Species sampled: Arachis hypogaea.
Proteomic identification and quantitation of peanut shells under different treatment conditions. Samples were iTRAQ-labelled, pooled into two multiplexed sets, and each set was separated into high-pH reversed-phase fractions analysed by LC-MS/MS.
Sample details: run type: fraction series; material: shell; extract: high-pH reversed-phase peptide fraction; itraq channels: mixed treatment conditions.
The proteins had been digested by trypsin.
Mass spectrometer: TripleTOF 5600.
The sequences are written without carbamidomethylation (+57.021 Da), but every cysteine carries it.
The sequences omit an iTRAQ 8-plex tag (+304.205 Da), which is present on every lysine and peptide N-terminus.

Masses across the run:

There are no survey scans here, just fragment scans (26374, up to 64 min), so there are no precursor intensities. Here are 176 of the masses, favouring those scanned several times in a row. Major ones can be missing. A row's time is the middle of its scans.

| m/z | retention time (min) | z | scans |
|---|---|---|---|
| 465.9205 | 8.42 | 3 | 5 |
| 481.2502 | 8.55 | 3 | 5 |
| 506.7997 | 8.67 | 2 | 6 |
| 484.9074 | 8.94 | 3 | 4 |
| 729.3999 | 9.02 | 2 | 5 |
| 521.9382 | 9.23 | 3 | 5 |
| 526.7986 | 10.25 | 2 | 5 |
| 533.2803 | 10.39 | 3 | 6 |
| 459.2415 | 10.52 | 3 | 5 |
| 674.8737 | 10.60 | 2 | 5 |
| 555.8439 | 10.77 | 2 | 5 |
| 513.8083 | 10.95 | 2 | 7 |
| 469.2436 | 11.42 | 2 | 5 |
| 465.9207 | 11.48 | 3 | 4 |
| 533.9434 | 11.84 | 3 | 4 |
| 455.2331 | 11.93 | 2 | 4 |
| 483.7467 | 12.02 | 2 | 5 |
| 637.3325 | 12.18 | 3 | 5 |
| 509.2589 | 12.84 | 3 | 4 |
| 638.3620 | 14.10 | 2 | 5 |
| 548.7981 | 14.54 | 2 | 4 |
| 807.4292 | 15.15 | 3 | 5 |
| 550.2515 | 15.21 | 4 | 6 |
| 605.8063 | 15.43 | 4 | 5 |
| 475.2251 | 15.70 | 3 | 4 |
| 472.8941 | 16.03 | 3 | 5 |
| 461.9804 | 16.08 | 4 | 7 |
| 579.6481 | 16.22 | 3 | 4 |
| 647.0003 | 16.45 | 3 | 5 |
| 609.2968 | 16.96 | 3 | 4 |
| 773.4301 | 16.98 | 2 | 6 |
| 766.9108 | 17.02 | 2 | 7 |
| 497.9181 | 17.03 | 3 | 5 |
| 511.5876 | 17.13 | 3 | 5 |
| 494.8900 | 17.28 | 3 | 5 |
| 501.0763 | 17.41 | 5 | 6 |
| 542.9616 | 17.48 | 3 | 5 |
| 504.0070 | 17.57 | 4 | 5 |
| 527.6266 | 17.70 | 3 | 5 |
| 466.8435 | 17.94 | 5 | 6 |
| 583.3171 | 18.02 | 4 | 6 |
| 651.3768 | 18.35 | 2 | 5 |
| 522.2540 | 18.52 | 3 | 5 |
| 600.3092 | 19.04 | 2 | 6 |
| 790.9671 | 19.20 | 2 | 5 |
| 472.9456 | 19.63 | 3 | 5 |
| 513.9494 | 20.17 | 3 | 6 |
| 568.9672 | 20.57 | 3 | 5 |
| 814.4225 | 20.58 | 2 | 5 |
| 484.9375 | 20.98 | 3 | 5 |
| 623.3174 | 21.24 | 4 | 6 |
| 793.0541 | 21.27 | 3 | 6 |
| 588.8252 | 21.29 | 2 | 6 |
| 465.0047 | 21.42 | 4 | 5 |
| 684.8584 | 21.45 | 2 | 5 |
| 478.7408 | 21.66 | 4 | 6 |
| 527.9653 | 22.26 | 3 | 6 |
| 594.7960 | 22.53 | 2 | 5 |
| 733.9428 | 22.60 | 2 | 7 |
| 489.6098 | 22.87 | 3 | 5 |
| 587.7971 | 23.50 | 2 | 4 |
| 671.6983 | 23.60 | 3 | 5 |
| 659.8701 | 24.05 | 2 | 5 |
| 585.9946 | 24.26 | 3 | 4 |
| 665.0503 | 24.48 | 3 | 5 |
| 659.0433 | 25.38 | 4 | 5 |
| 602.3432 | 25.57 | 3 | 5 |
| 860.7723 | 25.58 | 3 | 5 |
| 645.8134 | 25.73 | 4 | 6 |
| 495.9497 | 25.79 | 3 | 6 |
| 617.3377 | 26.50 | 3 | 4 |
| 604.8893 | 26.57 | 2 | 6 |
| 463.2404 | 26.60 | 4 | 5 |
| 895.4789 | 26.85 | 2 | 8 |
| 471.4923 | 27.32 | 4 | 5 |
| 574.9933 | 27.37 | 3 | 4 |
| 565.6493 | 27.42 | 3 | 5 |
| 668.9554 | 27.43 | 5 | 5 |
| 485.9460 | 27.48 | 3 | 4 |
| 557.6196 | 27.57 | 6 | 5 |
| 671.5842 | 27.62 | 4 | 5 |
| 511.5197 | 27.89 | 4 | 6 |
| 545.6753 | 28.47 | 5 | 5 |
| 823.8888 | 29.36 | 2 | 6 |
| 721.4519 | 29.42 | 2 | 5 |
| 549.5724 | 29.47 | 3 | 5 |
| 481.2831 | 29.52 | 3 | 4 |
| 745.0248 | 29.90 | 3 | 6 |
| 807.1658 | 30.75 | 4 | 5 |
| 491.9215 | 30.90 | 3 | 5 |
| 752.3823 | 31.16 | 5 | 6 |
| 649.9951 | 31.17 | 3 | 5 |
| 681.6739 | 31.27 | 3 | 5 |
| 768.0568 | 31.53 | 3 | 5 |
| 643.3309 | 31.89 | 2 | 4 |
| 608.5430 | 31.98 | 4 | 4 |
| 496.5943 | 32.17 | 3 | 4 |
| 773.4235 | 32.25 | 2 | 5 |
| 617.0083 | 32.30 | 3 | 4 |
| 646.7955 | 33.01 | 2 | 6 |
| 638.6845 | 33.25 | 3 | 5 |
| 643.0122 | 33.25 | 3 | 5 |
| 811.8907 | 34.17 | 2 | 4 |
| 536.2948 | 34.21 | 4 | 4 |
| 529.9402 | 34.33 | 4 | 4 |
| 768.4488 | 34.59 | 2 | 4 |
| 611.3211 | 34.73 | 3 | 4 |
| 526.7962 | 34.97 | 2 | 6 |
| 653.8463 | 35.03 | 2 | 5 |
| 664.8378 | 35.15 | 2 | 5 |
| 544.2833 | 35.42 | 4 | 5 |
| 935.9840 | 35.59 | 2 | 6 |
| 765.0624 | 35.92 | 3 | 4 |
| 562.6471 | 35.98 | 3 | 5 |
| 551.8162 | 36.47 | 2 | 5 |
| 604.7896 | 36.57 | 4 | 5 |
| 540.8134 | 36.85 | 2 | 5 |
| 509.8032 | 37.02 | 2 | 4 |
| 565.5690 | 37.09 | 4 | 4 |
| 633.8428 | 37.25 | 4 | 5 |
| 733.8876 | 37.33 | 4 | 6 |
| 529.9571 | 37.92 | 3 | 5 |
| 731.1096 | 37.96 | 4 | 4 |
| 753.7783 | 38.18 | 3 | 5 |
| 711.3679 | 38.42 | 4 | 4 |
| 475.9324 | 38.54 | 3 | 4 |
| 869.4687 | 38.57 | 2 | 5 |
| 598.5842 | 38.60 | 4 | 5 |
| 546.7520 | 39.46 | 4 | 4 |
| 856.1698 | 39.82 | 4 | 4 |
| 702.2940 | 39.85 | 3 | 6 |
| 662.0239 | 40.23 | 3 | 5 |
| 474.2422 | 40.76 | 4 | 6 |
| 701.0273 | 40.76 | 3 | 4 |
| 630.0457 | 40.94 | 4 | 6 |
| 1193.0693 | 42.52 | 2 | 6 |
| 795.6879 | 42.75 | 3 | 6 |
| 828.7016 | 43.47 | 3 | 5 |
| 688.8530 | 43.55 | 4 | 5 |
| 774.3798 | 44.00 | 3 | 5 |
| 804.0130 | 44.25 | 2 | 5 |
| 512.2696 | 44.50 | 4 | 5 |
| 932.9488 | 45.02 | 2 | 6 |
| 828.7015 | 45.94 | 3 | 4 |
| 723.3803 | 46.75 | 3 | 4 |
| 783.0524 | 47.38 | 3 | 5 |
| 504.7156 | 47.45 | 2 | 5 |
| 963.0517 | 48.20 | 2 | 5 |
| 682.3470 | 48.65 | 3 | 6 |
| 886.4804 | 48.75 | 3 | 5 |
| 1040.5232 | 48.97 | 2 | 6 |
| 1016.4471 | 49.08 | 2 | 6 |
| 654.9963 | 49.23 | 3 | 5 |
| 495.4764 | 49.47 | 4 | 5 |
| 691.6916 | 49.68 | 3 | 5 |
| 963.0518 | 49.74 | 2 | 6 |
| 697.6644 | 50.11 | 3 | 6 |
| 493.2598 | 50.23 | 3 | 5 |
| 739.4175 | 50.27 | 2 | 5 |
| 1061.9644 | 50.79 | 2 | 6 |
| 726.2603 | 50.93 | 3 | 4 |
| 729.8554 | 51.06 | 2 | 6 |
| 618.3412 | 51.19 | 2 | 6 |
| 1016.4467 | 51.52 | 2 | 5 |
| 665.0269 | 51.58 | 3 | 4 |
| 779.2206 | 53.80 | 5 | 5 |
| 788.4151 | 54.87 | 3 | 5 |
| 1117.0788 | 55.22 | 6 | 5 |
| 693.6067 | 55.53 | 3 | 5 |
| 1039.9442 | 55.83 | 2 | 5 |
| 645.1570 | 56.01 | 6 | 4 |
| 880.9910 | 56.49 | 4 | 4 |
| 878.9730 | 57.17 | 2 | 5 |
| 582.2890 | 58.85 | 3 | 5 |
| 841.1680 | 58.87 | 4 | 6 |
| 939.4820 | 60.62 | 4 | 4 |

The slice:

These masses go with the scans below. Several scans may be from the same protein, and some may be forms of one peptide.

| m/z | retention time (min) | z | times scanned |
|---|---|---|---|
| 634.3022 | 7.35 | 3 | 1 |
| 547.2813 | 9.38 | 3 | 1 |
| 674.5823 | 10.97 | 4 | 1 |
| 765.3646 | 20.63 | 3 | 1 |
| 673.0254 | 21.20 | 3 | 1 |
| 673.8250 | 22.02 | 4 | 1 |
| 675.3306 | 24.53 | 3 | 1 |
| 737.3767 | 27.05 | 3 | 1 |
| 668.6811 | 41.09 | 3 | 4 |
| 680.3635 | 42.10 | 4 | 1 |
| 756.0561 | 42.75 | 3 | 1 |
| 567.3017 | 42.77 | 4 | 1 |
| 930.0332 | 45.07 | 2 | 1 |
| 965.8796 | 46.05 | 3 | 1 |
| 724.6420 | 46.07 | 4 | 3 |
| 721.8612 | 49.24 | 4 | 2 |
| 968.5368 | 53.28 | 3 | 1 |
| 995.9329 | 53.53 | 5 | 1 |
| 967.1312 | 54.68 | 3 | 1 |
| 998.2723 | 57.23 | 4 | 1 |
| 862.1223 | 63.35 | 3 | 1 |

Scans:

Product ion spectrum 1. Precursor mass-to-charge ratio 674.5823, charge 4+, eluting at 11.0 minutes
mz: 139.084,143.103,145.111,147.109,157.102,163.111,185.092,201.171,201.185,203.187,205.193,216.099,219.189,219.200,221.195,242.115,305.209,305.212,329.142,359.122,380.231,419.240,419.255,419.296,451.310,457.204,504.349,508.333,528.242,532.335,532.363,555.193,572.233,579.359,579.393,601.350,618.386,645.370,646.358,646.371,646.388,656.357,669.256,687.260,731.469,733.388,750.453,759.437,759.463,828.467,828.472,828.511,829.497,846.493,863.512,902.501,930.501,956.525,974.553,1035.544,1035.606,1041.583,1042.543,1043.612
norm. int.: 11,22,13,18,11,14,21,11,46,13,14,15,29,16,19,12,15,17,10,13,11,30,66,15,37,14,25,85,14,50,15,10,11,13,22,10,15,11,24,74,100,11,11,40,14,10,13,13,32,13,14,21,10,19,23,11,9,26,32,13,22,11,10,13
Peak annotations: 451.310 y(1) +K, 508.333 y(2) +G, 750.453 y(5) +GNA, 419.255 b(1) +N, 532.335 b(2) +L, 646.388 b(3) +N, 759.463 b(4) +I, 846.493 b(5) +S, 974.553 b(6) +Q, 828.472 b(5)-H2O, 504.349 a(2), 618.386 a(3), 731.469 a(4), 329.142 internal PSGS, 457.204 internal PSGSQ, 528.242 internal PSTGNA, 305.212 tag ion
Assignment: NLNISQPSGSQDDPSTGNAGK - strong, 90%
Protein: Uncharacterized protein (Ahy_A09g042160, A0A445BF05)

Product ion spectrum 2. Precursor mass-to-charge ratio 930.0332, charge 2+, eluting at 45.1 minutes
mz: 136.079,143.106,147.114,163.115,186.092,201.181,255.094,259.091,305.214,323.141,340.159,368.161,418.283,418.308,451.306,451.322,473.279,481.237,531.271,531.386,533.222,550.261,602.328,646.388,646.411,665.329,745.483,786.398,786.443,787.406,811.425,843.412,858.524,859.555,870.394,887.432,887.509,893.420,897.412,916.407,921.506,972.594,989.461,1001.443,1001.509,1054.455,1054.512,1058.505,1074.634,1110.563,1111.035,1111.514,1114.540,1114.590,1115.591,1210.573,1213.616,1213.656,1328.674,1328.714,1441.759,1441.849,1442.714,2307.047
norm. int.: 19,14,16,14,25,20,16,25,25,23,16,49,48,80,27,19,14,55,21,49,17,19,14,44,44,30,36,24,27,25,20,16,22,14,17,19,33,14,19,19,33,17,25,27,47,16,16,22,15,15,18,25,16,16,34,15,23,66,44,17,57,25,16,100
Peak annotations: 473.279 y(4), 602.328 y(5) +E, 786.398 y(7) +PS, 1001.509 y(9) +NT, 1114.590 y(10) +L, 1213.656 y(11) +V, 1328.674 y(12) +D, 1441.759 y(13) +L, 531.386 b(2) +LL, 646.411 b(3) +D, 745.483 b(4) +V, 972.594 b(6) +LN, 921.506 precursor-NH3++, 305.214 tag ion
Assignment: LLDVLNTPSEAVQR - very strong, 99%
Protein: TOG domain-containing protein (Ahy_A06g027591, A0A445CP60)

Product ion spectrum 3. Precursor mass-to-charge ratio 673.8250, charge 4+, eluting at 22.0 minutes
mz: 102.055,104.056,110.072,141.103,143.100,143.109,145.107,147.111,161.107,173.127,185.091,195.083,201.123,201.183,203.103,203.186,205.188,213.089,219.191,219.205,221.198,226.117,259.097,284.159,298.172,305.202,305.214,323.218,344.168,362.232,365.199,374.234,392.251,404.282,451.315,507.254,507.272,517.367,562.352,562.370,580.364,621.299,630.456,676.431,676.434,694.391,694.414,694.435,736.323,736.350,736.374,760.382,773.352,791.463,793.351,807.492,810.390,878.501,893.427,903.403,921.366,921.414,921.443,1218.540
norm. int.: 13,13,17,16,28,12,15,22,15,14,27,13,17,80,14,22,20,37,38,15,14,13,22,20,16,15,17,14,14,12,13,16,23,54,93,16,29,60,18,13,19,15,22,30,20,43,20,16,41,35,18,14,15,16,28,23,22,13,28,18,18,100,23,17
Peak annotations: 451.315 y(1) +K, 580.364 y(2) +E, 694.414 y(3) +N, 807.492 y(4) +I, 392.251 b(1) +S, 507.272 b(2) +D, 736.350 b(4) +ND, 793.351 b(5) +G, 921.414 b(6) +Q, 562.352 y(2)-H2O, 903.403 b(6)-H2O, 893.427 a(6), 102.055 immonium E, 104.056 immonium M, 305.214 tag ion
Assignment: SDNDGQMTTVTTMQAINEK - very strong, 99%
Protein: Ras GTPase-activating protein-binding protein (Ahy_B01g056636, A0A445AZ83)

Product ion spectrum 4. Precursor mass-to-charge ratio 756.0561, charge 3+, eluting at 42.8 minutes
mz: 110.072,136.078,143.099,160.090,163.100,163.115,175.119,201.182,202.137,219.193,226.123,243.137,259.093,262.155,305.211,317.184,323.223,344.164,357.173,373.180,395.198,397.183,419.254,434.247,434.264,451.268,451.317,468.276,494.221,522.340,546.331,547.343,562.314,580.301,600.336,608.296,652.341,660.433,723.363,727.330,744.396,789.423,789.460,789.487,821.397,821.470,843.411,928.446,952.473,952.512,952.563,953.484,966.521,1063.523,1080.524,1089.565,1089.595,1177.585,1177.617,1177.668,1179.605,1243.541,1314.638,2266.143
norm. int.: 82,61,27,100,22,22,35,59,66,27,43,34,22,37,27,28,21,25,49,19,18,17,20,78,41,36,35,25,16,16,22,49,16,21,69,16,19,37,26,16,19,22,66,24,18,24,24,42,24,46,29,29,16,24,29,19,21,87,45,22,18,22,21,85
Peak annotations: 175.119 y(1) +R, 451.268 y(3) +YL, 580.301 y(4) +E, 952.473 y(7) +MLQ, 1080.524 y(8) +Q, 1177.617 y(9) +P, 1314.638 y(10) +H, 434.247 b(1) +E, 547.343 b(2) +I, 660.433 b(3) +L, 789.460 b(4) +E, 952.512 b(5) +Y, 1089.595 b(6) +H, 723.363 b(9)++ +PQM, 1063.523 y(8)-NH3, 110.072 immonium H, 136.078 immonium Y, 305.211 tag ion, 953.484 y(7) 13C
Assignment: EILEYHPQMLQEYLR - very strong, 99%
Protein: mitogen-activated protein kinase (Ahy_B03g062398, A0A444ZU22)

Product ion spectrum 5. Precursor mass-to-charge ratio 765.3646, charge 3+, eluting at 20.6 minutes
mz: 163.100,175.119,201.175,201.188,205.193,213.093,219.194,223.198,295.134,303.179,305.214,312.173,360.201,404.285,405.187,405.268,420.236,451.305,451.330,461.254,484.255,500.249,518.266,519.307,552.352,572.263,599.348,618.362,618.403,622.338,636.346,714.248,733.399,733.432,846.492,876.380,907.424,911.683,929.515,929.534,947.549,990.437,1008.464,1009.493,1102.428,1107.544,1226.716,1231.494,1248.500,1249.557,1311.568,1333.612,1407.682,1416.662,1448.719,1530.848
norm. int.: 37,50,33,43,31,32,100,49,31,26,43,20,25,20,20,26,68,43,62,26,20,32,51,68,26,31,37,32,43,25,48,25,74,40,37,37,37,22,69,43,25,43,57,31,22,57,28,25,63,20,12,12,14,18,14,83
Peak annotations: 175.119 y(1) +R, 303.179 y(2) +Q, 518.266 y(4) +SQ, 876.380 y(7) +NED, 990.437 y(8) +N, 1248.500 y(10) +EE, 420.236 b(1) +D, 519.307 b(2) +V, 733.399 b(4) +VD, 846.492 b(5) +L, 947.549 b(6) +T, 500.249 y(4)-H2O, 1102.428 y(9)-NH3, 1231.494 y(10)-NH3, 929.515 b(6)-H2O, 305.214 tag ion
Assignment: DVVDLTVEENNEDSQQR - very strong, 99%
Protein: a variant or close relative of Nuclear matrix constituent protein 1-like protein (Ahy_Scaffold8g108475, A0A444WP11)

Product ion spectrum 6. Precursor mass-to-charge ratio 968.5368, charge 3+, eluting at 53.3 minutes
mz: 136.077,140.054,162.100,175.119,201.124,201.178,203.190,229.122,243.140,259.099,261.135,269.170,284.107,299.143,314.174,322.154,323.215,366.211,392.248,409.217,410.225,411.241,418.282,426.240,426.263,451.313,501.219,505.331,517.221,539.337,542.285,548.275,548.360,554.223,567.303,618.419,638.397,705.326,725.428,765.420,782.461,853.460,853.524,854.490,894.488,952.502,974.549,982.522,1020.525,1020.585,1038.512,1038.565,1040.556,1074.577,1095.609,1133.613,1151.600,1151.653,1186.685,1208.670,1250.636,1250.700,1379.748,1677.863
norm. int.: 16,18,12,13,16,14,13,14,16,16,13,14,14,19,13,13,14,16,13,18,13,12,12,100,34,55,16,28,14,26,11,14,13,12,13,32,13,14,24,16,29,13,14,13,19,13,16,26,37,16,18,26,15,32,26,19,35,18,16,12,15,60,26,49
Peak annotations: 175.119 y(1) +R, 426.240 y(4) +PPG, 539.337 y(5) +L, 638.397 y(6) +V, 725.428 y(7) +S, 782.461 y(8) +G, 982.522 y(10) +EA, 1095.609 y(11) +L, 392.248 b(1) +S, 505.331 b(2) +I, 618.419 b(3) +L, 894.488 b(5) +M(+15.99)E, 1038.565 b(7) +GS, 1250.700 b(9) +LV, 1379.748 b(10) +E, 409.217 y(4)-NH3, 765.420 y(8)-NH3, 974.549 b(7)-CH4SO, 1020.525 b(7)-H2O, 1133.613 b(8)-H2O, 1677.863 b(13)-H2O, 201.124 internal SL, 314.174 internal LEA
Assignment: SILM(+15.99)EGSLVETQSILEAGSVLPPGR - very strong, 99%
Protein: Uncharacterized protein (Ahy_B03g064011, A0A444ZYG1)

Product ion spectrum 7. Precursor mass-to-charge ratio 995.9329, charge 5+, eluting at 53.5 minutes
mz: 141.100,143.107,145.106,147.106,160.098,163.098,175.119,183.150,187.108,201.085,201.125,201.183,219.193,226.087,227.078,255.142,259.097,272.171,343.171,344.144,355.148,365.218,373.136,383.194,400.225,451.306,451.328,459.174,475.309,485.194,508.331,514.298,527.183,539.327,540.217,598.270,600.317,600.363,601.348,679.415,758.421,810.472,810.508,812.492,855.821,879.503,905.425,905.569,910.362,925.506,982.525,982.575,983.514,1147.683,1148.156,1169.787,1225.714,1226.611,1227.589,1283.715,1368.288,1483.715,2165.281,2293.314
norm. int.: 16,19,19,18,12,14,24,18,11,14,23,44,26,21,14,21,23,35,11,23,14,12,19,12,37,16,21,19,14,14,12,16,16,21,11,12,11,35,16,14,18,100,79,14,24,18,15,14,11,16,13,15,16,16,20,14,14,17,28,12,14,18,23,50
Peak annotations: 175.119 y(1) +R, 272.171 y(2) +P, 400.225 y(3) +Q, 810.472 y(7), 925.506 y(8) +D, 982.525 y(9) +G, 1226.611 y(11) +DE, 1483.715 y(13) +EQ, 679.415 b(10)+++, 2165.281 b(11) +E, 1147.683 b(12)++ +E, 1225.714 b(14)++ +VG, 855.821 b(15)+++ +D, 879.503 b(16)+++ +A, 1368.288 b(17)++ +V, 255.142 y(2)-NH3, 344.144 internal VED, 373.136 internal NEE, 383.194 internal GDPI
Assignment: KKPVEISNLNEEVGDAVEDLDDVAEQDEGDPISLQPR - strong, 90%
Protein: Eukaryotic translation initiation factor 2 subunit beta (Ahy_B01g051586, A0A445AMK2)

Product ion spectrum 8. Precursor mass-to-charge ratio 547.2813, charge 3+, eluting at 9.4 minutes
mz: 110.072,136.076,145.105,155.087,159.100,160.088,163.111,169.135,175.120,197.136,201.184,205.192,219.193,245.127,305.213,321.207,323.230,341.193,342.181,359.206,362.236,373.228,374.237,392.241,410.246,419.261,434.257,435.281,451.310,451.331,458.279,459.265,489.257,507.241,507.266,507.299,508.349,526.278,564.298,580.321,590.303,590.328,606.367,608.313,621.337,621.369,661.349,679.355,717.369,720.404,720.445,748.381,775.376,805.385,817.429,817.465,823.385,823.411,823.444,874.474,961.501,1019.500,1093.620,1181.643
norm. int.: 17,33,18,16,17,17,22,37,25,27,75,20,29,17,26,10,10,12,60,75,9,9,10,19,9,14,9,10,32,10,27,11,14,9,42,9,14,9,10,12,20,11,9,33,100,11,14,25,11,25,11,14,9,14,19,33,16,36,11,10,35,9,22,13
Peak annotations: 175.120 y(1) +R, 359.206 y(3) +PS, 458.279 y(4) +V, 621.337 y(5) +Y, 720.404 y(6) +V, 817.465 y(7) +P, 874.474 y(8) +G, 961.501 y(9) +S, 392.241 b(1) +S, 507.266 b(2) +N(+0.98), 608.313 b(3) +T, 679.355 b(4) +A, 823.411 b(6) +SG, 245.127 y(2)-NH3, 341.193 y(3)-H2O, 342.181 y(3)-NH3, 489.257 b(2)-H2O, 590.303 b(3)-H2O, 661.349 b(4)-H2O, 748.381 b(5)-H2O, 805.385 b(6)-H2O, 580.321 a(3), 136.076 immonium Y, 305.213 tag ion
Assignment: SN(+0.98)TASGPVYVPSR - very strong, 99%
Protein: Ras GTPase-activating protein-binding protein (Ahy_B01g056636, A0A445AZ83)

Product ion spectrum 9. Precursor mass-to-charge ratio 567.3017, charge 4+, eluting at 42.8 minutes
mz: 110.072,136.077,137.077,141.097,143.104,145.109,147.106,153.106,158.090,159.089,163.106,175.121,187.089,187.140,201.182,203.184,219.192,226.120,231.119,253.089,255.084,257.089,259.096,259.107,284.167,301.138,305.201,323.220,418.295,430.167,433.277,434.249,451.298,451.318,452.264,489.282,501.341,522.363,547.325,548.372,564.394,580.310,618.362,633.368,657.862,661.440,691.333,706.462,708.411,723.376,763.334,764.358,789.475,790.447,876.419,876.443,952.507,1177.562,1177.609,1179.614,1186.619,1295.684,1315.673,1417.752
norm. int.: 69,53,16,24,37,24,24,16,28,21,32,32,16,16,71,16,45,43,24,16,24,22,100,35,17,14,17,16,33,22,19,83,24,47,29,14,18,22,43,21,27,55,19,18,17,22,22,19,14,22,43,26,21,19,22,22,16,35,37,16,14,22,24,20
The same neutral mass as scan 4, in a different charge state and at about the same time. The peaks in common include that scan's b(1), b(4), b(9)++, y(1), y(4) and y(9).
Peak annotations: 175.121 y(1) +R, 580.310 y(4) +EYL, 952.507 y(7) +MLQ, 1177.609 y(9) +PQ, 434.249 b(1) +E, 789.475 b(4) +ILE, 1186.619 b(7) +YHP, 657.862 b(8)++ +Q, 723.376 b(9)++ +M, 158.090 y(1)-NH3, 691.333 y(5)-NH3, 110.072 immonium H, 136.077 immonium Y
Assignment: EILEYHPQMLQEYLR - very strong, 99%
Protein: mitogen-activated protein kinase (Ahy_B03g062398, A0A444ZU22)

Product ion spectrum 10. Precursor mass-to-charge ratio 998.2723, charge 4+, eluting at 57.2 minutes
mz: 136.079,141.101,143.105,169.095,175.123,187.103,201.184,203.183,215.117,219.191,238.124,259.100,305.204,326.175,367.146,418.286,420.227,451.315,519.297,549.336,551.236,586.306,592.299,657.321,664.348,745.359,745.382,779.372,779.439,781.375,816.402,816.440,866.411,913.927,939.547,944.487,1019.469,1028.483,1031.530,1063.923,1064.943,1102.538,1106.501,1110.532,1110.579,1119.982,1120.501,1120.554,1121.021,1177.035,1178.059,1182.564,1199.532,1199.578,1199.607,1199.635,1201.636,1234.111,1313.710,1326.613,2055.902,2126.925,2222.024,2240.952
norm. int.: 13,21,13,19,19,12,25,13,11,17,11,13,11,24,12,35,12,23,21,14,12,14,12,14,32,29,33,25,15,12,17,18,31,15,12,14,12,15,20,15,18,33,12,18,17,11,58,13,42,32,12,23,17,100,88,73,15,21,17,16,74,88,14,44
Peak annotations: 420.227 y(4), 519.297 y(5) +V, 745.382 y(7) +PE, 944.487 y(9) +QA, 1031.530 y(10) +S, 1102.538 y(11) +A, 1199.607 y(12) +P, 549.336 b(2) +IM, 866.411 b(5) +DDS, 1110.532 b(7) +MI, 1326.613 b(9) +SE, 913.927 b(13)++, 2055.902 b(15) +ND, 2126.925 b(16) +A, 1120.501 b(17)++ +I, 1177.035 b(18)++ +L, 1182.564 y(12)-NH3, 2222.024 b(17)-H2O
Assignment: IMDDSMISEYAEHNDAILLVIIPASQAPEVASSR - strong, 90%
Protein: dynamin GTPase (Ahy_B08g089687, A0A444XYL5)

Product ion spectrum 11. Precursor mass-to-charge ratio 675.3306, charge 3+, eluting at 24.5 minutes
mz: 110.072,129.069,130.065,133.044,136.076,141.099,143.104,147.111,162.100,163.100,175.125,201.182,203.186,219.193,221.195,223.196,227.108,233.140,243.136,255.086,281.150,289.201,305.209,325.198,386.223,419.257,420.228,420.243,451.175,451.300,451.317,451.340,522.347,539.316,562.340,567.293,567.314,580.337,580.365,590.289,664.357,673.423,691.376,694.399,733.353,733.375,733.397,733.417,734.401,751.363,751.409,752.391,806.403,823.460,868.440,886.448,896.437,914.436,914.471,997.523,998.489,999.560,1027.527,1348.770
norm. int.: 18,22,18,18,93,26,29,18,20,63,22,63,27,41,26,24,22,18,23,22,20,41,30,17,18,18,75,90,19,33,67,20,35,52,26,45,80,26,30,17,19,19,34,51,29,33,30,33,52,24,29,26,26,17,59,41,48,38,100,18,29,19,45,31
Peak annotations: 451.317 y(1) +K, 580.365 y(2) +E, 868.440 y(4) +CQ, 420.243 b(1) +D, 567.314 b(2) +F, 664.357 b(3) +P, 914.471 b(5) +SY, 1027.527 b(6) +I, 562.340 y(2)-H2O, 733.375 b(4)-H2O, 896.437 b(5)-H2O, 539.316 a(2), 133.044 immonium C(cam), 136.076 immonium Y
Assignment: DFPSYIECQEK - very strong, 99%
Protein: Alpha-1,4 glucan phosphorylase (Ahy_A10g047551, A0A445B2U3)

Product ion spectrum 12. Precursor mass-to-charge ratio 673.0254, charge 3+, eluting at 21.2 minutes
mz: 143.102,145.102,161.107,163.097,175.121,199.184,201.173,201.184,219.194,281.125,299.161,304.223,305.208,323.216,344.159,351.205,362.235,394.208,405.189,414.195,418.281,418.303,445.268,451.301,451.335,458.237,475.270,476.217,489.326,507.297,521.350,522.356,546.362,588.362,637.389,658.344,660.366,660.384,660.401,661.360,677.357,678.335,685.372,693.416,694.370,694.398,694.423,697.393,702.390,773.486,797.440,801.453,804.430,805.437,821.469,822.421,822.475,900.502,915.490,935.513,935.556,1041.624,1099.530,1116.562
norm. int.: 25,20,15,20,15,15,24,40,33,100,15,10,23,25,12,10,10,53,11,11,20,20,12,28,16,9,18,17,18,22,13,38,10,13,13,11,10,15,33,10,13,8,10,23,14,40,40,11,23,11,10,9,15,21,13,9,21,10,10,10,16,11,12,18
Peak annotations: 175.121 y(1) +R, 475.270 y(5), 702.390 y(7) +NL, 801.453 y(8) +V, 915.490 y(9) +N, 1116.562 y(12) +GGS, 418.303 b(1) +L, 489.326 b(2) +A, 546.362 b(3) +G, 660.401 b(4) +N, 773.486 b(5) +I, 458.237 y(5)-NH3, 685.372 y(7)-NH3, 1099.530 y(12)-NH3
Assignment: LAGNIQGGSNVNLAAASR - very strong, 99%
Protein: Nuclear matrix constituent protein 1-like protein (Ahy_Scaffold8g108475, A0A444WP11)

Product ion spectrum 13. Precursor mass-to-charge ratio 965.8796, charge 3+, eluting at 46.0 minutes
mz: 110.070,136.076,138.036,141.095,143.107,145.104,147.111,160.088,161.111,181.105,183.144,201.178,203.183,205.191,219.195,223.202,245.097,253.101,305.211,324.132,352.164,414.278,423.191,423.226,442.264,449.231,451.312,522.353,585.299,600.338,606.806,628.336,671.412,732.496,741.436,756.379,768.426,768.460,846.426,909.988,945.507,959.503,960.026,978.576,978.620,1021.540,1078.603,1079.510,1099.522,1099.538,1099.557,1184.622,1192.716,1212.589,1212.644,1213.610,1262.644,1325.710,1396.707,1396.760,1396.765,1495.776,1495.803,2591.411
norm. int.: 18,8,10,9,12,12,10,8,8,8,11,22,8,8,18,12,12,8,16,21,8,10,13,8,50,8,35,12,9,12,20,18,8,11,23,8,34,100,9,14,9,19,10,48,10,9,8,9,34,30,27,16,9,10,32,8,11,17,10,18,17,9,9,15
Peak annotations: 451.312 y(1) +K, 671.412 y(3) +GY, 768.460 y(4) +P, 978.576 y(6) +PI, 442.264 b(1) +H, 741.436 b(3) +WI, 1099.538 b(7), 1212.644 b(8) +I, 1325.710 b(9) +L, 1396.760 b(10) +A, 1495.803 b(11) +V, 909.988 b(14)++ +AHD, 959.503 b(15)++ +V, 414.278 a(1), 110.070 immonium H, 136.076 immonium Y, 305.211 tag ion
Assignment: HWIGGEDILAVAHDVPIPGYK - very strong, 99%
Protein: Alpha-1,4 glucan phosphorylase (Ahy_A10g047551, A0A445B2U3)

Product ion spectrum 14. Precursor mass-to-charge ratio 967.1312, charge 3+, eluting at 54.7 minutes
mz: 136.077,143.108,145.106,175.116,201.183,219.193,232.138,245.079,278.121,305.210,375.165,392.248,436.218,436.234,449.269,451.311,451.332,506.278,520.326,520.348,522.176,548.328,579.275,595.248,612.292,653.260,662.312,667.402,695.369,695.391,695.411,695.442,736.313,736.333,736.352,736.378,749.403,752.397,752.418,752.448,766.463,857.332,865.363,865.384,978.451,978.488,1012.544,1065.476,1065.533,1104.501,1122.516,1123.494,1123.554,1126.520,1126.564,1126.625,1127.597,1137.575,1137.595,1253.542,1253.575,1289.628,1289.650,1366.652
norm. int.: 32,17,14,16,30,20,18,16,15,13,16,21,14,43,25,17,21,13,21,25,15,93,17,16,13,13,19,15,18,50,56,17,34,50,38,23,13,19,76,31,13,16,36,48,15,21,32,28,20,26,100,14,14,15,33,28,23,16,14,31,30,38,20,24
Peak annotations: 175.116 y(1) +R, 232.138 y(2) +G, 436.234 y(4) +GF, 736.333 y(7) +GNE, 865.384 y(8) +E, 978.451 y(9) +L, 1065.476 y(10) +S, 1122.516 y(11) +G, 1253.542 y(12) +M, 1366.652 y(13) +L, 392.248 b(1) +S, 449.269 b(2) +G, 548.328 b(3) +V, 695.411 b(4) +F, 752.418 b(5) +G, 1012.544 b(7) +PY, 1126.564 b(8) +N, 1289.650 b(9) +Y, 1104.501 y(11)-H2O, 520.348 a(3), 667.402 a(4), 375.165 internal PYN, 136.077 immonium Y, 305.210 tag ion
Assignment: SGVFGPYNYDELMGSLEGNEGFGR - very strong, 99%
Protein: Alpha-1,4 glucan phosphorylase (Ahy_A10g047551, A0A445B2U3)

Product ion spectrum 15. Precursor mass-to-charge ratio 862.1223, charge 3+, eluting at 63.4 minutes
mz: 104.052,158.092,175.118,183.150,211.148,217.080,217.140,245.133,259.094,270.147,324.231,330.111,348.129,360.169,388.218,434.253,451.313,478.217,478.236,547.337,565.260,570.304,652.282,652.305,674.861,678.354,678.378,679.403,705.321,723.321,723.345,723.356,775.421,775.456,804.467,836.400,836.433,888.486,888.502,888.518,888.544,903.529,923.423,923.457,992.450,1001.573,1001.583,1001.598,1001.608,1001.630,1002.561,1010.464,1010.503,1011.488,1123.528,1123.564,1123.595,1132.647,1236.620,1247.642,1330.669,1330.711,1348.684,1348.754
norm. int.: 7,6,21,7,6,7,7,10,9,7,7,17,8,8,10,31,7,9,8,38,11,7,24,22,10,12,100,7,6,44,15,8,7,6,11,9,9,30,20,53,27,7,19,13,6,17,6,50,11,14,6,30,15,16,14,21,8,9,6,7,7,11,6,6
Peak annotations: 175.118 y(1) +R, 478.217 y(4) +SSE, 565.260 y(5) +S, 652.282 y(6) +S, 723.321 y(7) +A, 836.400 y(8) +L, 923.457 y(9) +S, 1010.464 y(10) +S, 1123.564 y(11) +I, 1236.620 y(12) +L, 434.253 b(1) +E, 547.337 b(2) +I, 678.378 b(3) +M, 775.421 b(4) +P, 888.518 b(5) +I, 1001.598 b(6) +L, 1132.647 b(7) +M, 158.092 y(1)-NH3, 705.321 y(7)-H2O, 992.450 y(10)-H2O, 1010.503 y(19)-H2O++, 1330.711 b(9)-H2O, 217.080 internal DT, 245.133 internal IM, 104.052 immonium M
Assignment: EIMPILMDTLISSLASSSSER - very strong, 99%
Protein: TOG domain-containing protein (Ahy_A06g027591, A0A445CP60)

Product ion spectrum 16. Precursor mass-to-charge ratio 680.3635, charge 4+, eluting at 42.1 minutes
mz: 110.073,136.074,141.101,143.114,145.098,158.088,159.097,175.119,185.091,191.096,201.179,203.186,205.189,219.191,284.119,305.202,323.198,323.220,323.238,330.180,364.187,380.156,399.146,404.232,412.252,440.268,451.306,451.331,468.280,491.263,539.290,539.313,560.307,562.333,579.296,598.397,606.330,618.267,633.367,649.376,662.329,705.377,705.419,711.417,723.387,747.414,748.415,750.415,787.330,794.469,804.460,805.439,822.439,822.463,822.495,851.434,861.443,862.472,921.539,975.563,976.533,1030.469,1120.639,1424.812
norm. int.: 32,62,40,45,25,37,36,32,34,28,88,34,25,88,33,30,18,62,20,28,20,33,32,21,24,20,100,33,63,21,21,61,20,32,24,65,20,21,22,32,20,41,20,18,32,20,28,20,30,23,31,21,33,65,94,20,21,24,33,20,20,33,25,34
Peak annotations: 598.397 y(2) +FK, 412.252 y(4)++ +PQ, 750.415 y(10)++, 468.280 b(1) +Y, 539.313 b(2) +A, 723.387 b(4) +PS, 822.463 b(5) +V, 921.539 b(6) +V, 1120.639 b(8) +AQ, 705.377 b(4)-H2O, 804.460 b(5)-H2O, 794.469 a(5), 364.187 internal VTY, 136.074 immonium Y
Assignment: YAPSVVAQVTYDPSLPQFK - very strong, 99%
Protein: Heme-binding-like protein (Ahy_A02g006935, A0A445EBP2)

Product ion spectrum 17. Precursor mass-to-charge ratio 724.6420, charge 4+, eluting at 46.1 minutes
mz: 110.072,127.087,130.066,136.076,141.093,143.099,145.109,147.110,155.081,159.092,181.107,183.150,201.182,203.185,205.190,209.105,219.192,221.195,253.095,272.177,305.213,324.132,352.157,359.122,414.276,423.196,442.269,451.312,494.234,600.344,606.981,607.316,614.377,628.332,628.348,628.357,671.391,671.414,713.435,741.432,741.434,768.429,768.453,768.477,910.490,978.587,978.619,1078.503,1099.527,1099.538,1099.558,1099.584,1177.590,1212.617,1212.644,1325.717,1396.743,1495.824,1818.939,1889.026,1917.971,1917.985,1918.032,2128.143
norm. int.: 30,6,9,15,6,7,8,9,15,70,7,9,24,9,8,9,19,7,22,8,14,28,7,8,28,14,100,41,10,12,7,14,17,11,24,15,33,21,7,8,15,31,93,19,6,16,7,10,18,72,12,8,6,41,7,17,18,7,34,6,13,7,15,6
Same neutral mass as scan 13, in a different charge state and at about the same time. Shared peaks include that scan's b(8), b(9), b(10), b(11), y(1), y(3), y(4) and y(6).
Peak annotations: 451.312 y(1) +K, 614.377 y(2) +Y, 671.414 y(3) +G, 768.453 y(4) +P, 978.587 y(6) +PI, 442.269 b(1) +H, 628.348 b(2) +W, 741.434 b(3) +I, 1099.538 b(7), 1212.644 b(8) +I, 1325.717 b(9) +L, 1396.743 b(10) +A, 1495.824 b(11) +V, 1818.939 b(14) +AHD, 606.981 b(14)+++, 1918.032 b(15) +V, 2128.143 b(17) +PI, 741.432 y(11)-H2O++, 414.276 a(1), 600.344 a(2), 713.435 a(3), 127.087 internal PG-CO, 155.081 internal PG, 181.107 internal AH-CO, 209.105 internal AH, 423.196 internal VAHD, 110.072 immonium H, 136.076 immonium Y, 159.092 immonium W, 305.213 tag ion, 607.316 b(14)+++ 13C
Assignment: HWIGGEDILAVAHDVPIPGYK - very strong, 99%
Protein: Alpha-1,4 glucan phosphorylase (Ahy_A10g047551, A0A445B2U3)

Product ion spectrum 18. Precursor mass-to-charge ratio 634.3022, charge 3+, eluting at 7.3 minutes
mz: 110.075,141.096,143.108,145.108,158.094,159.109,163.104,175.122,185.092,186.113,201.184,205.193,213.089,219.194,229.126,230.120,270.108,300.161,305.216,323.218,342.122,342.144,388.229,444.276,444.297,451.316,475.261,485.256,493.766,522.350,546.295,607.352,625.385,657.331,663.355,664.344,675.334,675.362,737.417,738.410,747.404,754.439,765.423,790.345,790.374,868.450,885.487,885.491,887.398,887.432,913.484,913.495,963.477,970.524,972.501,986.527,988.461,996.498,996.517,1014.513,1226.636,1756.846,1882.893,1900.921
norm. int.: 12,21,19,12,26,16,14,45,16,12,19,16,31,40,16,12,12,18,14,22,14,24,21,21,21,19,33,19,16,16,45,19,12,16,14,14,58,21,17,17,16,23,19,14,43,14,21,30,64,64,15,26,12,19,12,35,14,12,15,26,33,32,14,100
Peak annotations: 388.229 y(4), 475.261 y(5) +S, 546.295 y(6) +A, 675.334 y(7) +E, 790.374 y(8) +D, 887.432 y(9) +P, 988.461 y(10) +T, 913.484 b(5), 1226.636 b(8) +TPD, 158.094 y(1)-NH3, 229.126 y(2)-NH3, 300.161 y(3)-NH3, 657.331 y(7)-H2O, 607.352 b(2)-NH3, 765.423 b(4)-NH3, 996.517 b(6)-H2O, 885.491 a(5)
Assignment: RYGTMTPDEASAAAR - very strong, 99%
Protein: WPP domain-containing protein (Ahy_Scaffold7g108285, A0A444WNW6)

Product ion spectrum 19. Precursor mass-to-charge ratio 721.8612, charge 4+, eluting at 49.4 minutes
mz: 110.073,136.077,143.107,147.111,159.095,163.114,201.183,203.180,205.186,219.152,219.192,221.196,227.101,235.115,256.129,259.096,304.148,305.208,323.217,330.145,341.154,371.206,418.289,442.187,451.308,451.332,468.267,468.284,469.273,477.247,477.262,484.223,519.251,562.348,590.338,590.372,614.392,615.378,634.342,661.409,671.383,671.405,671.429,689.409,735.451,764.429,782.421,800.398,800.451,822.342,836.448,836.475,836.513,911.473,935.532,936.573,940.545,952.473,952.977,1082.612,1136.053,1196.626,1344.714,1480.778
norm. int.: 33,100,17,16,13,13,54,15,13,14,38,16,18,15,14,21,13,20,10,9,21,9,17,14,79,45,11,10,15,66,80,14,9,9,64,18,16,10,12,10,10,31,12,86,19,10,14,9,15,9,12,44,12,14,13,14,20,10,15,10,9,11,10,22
Peak annotations: 614.392 y(2) +YK, 671.405 y(3) +G, 800.451 y(4) +E, 477.262 b(2) +GD, 590.338 b(3) +L, 689.409 b(4) +V, 836.475 b(5) +F, 1082.612 b(7) +VF, 1480.778 b(10) +NFH, 1136.053 b(17)++, 782.421 y(4)-H2O, 952.473 b(14)-H2O++, 952.977 b(14)-NH3++, 562.348 a(3), 110.073 immonium H, 136.077 immonium Y
Assignment: GDLVFVFNFHPENTYEGYK - very strong, 99%
Protein: a variant or close relative of 1,4-alpha-glucan-branching enzyme 1, chloroplastic/amyloplastic (Ahy_A08g037742, A0A445BRM6)

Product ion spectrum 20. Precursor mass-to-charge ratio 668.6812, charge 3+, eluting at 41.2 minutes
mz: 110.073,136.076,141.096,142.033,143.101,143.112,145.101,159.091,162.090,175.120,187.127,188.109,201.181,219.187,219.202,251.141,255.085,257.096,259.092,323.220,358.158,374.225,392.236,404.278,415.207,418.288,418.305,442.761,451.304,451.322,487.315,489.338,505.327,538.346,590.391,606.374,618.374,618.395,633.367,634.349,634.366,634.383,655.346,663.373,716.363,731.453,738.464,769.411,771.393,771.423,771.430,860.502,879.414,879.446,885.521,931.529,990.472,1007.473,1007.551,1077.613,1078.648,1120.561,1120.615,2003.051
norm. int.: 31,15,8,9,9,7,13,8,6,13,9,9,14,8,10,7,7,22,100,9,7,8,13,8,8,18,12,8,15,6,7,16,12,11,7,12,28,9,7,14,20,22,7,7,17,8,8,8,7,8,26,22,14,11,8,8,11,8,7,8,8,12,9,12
Peak annotations: 175.120 y(1) +R, 716.363 y(6), 879.446 y(7) +Y, 1007.473 y(8) +Q, 1120.561 y(9) +L, 505.327 b(2) +SL, 634.366 b(3) +E, 771.430 b(4) +H, 442.761 b(5)++ +L, 990.472 y(8)-NH3, 487.315 b(2)-H2O, 606.374 a(3), 110.073 immonium H, 136.076 immonium Y
Assignment: SLEHLLQYGEQNIR - very strong, 99%
Protein: 26S proteasome non-ATPase regulatory subunit 2 homolog (Ahy_A03g015199, A0A445E060)

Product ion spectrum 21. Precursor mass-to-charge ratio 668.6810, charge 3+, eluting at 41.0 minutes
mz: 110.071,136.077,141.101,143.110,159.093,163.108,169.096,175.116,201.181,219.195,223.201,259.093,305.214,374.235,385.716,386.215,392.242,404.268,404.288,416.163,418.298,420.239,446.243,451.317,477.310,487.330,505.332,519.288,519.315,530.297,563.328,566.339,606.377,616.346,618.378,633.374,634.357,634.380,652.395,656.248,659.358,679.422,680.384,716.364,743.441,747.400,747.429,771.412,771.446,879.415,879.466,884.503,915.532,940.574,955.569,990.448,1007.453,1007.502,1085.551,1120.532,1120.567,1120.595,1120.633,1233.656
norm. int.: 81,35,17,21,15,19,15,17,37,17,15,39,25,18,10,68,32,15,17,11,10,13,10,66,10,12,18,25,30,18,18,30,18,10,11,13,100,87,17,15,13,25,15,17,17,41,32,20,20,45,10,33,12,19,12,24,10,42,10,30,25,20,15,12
Same precursor as scan 20 and at about the same time. The peaks in common include that scan's b(2), b(3), y(1), y(6) and y(9).
Peak annotations: 175.116 y(1) +R, 530.297 y(4) +QNI, 659.358 y(5) +E, 716.364 y(6) +G, 879.415 y(7) +Y, 1007.502 y(8) +Q, 1120.567 y(9) +L, 1233.656 y(10) +L, 392.242 b(1) +S, 505.332 b(2) +L, 634.380 b(3) +E, 771.412 b(4) +H, 386.215 b(4)++, 884.503 b(5) +L, 563.328 b(7)++ +LQ, 990.448 y(8)-NH3, 616.346 b(3)-H2O, 606.377 a(3), 110.071 immonium H, 136.077 immonium Y
Assignment: SLEHLLQYGEQNIR - very strong, 99%
Protein: 26S proteasome non-ATPase regulatory subunit 2 homolog (Ahy_A03g015199, A0A445E060)

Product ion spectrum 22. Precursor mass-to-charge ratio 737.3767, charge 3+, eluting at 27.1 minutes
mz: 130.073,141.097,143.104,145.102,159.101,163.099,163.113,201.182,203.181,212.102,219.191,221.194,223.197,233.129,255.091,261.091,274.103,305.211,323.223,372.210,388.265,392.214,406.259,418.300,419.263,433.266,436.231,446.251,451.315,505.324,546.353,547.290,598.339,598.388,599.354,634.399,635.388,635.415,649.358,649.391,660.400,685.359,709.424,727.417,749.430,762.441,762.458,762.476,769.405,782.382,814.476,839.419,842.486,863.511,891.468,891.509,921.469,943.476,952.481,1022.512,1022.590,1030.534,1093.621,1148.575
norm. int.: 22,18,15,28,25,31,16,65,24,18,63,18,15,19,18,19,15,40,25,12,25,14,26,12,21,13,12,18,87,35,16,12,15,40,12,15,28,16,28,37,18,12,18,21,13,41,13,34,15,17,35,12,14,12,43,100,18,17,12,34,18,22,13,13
Peak annotations: 451.315 y(1) +K, 598.388 y(2) +F, 727.417 y(3) +E, 814.476 y(4) +S, 1030.534 y(6) +SE, 406.259 b(1) +T, 505.324 b(2) +V, 649.391 b(4) +SG, 762.458 b(5) +I, 891.509 b(6) +E, 709.424 y(3)-H2O, 863.511 a(6), 305.211 tag ion
Assignment: TVSGIEMASSESEFK - very strong, 99%
Protein: Uncharacterized protein (Ahy_A09g042160, A0A445BF05)

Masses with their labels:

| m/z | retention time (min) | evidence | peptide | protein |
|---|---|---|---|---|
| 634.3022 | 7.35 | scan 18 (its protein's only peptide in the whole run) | RYGTMTPDEASAAAR | WPP domain-containing protein (A0A444WNW6) (rests on one peptide) |
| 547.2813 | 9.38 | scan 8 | SN(+0.98)TASGPVYVPSR | Ras GTPase-activating protein-binding protein (A0A445AZ83) |
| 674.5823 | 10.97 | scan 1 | NLNISQPSGSQDDPSTGNAGK | Uncharacterized protein (A0A445BF05) |
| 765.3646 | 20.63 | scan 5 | DVVDLTVEENNEDSQQR | a variant or close relative of Nuclear matrix constituent protein 1-like protein (A0A444WP11) |
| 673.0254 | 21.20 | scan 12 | LAGNIQGGSNVNLAAASR | Nuclear matrix constituent protein 1-like protein (A0A444WP11) |
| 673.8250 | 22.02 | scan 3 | SDNDGQMTTVTTMQAINEK | Ras GTPase-activating protein-binding protein (A0A445AZ83) |
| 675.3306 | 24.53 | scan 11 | DFPSYIECQEK | Alpha-1,4 glucan phosphorylase (A0A445B2U3) |
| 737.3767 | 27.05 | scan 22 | TVSGIEMASSESEFK | Uncharacterized protein (A0A445BF05) |
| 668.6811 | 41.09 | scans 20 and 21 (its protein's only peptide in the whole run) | SLEHLLQYGEQNIR | 26S proteasome non-ATPase regulatory subunit 2 homolog (A0A445E060) (rests on one peptide) |
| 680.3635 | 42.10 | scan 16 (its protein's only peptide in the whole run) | YAPSVVAQVTYDPSLPQFK | Heme-binding-like protein (A0A445EBP2) (rests on one peptide) |
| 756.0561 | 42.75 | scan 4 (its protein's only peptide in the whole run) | EILEYHPQMLQEYLR | mitogen-activated protein kinase (A0A444ZU22) (rests on one peptide) |
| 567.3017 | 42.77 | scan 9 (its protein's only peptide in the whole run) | EILEYHPQMLQEYLR | mitogen-activated protein kinase (A0A444ZU22) (rests on one peptide) |
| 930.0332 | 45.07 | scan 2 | LLDVLNTPSEAVQR | TOG domain-containing protein (A0A445CP60) |
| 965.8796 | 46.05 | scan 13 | HWIGGEDILAVAHDVPIPGYK | Alpha-1,4 glucan phosphorylase (A0A445B2U3) |
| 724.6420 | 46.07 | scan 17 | HWIGGEDILAVAHDVPIPGYK | Alpha-1,4 glucan phosphorylase (A0A445B2U3) |
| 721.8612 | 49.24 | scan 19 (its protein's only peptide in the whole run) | GDLVFVFNFHPENTYEGYK | a variant or close relative of 1,4-alpha-glucan-branching enzyme 1, chloroplastic/amyloplastic (A0A445BRM6) (rests on one peptide) |
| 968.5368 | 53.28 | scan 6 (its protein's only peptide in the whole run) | SILM(+15.99)EGSLVETQSILEAGSVLPPGR | Uncharacterized protein (A0A444ZYG1) (rests on one peptide) |
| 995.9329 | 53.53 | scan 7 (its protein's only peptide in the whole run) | KKPVEISNLNEEVGDAVEDLDDVAEQDEGDPISLQPR | Eukaryotic translation initiation factor 2 subunit beta (A0A445AMK2) (rests on one peptide) |
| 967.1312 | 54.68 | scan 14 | SGVFGPYNYDELMGSLEGNEGFGR | Alpha-1,4 glucan phosphorylase (A0A445B2U3) |
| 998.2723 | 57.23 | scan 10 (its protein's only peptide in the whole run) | IMDDSMISEYAEHNDAILLVIIPASQAPEVASSR | dynamin GTPase (A0A444XYL5) (rests on one peptide) |
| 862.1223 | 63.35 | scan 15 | EIMPILMDTLISSLASSSSER | TOG domain-containing protein (A0A445CP60) |

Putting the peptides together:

- Scans 1 and 22: 2 peptides of Uncharacterized protein (Ahy_A09g042160, A0A445BF05). These scans cover residues 61-81 and 626-640 of its 660 residues.
- Scans 2 and 15: 2 peptides of TOG domain-containing protein (Ahy_A06g027591, A0A445CP60). These scans cover residues 1337-1350 and 1914-1934 of its 2713 residues.
- Scans 3 and 8: 2 peptides of Ras GTPase-activating protein-binding protein (Ahy_B01g056636, A0A445AZ83). These scans cover residues 49-67 and 244-256 of its 465 residues.
- Scans 5 and 12: 2 peptides of Nuclear matrix constituent protein 1-like protein (Ahy_Scaffold8g108475, A0A444WP11) or of its close relatives.
- Scans 11, 13, 14 and 17: 3 peptides of Alpha-1,4 glucan phosphorylase (Ahy_A10g047551, A0A445B2U3). These scans cover residues 294-314, 892-915 and 924-934 of its 981 residues.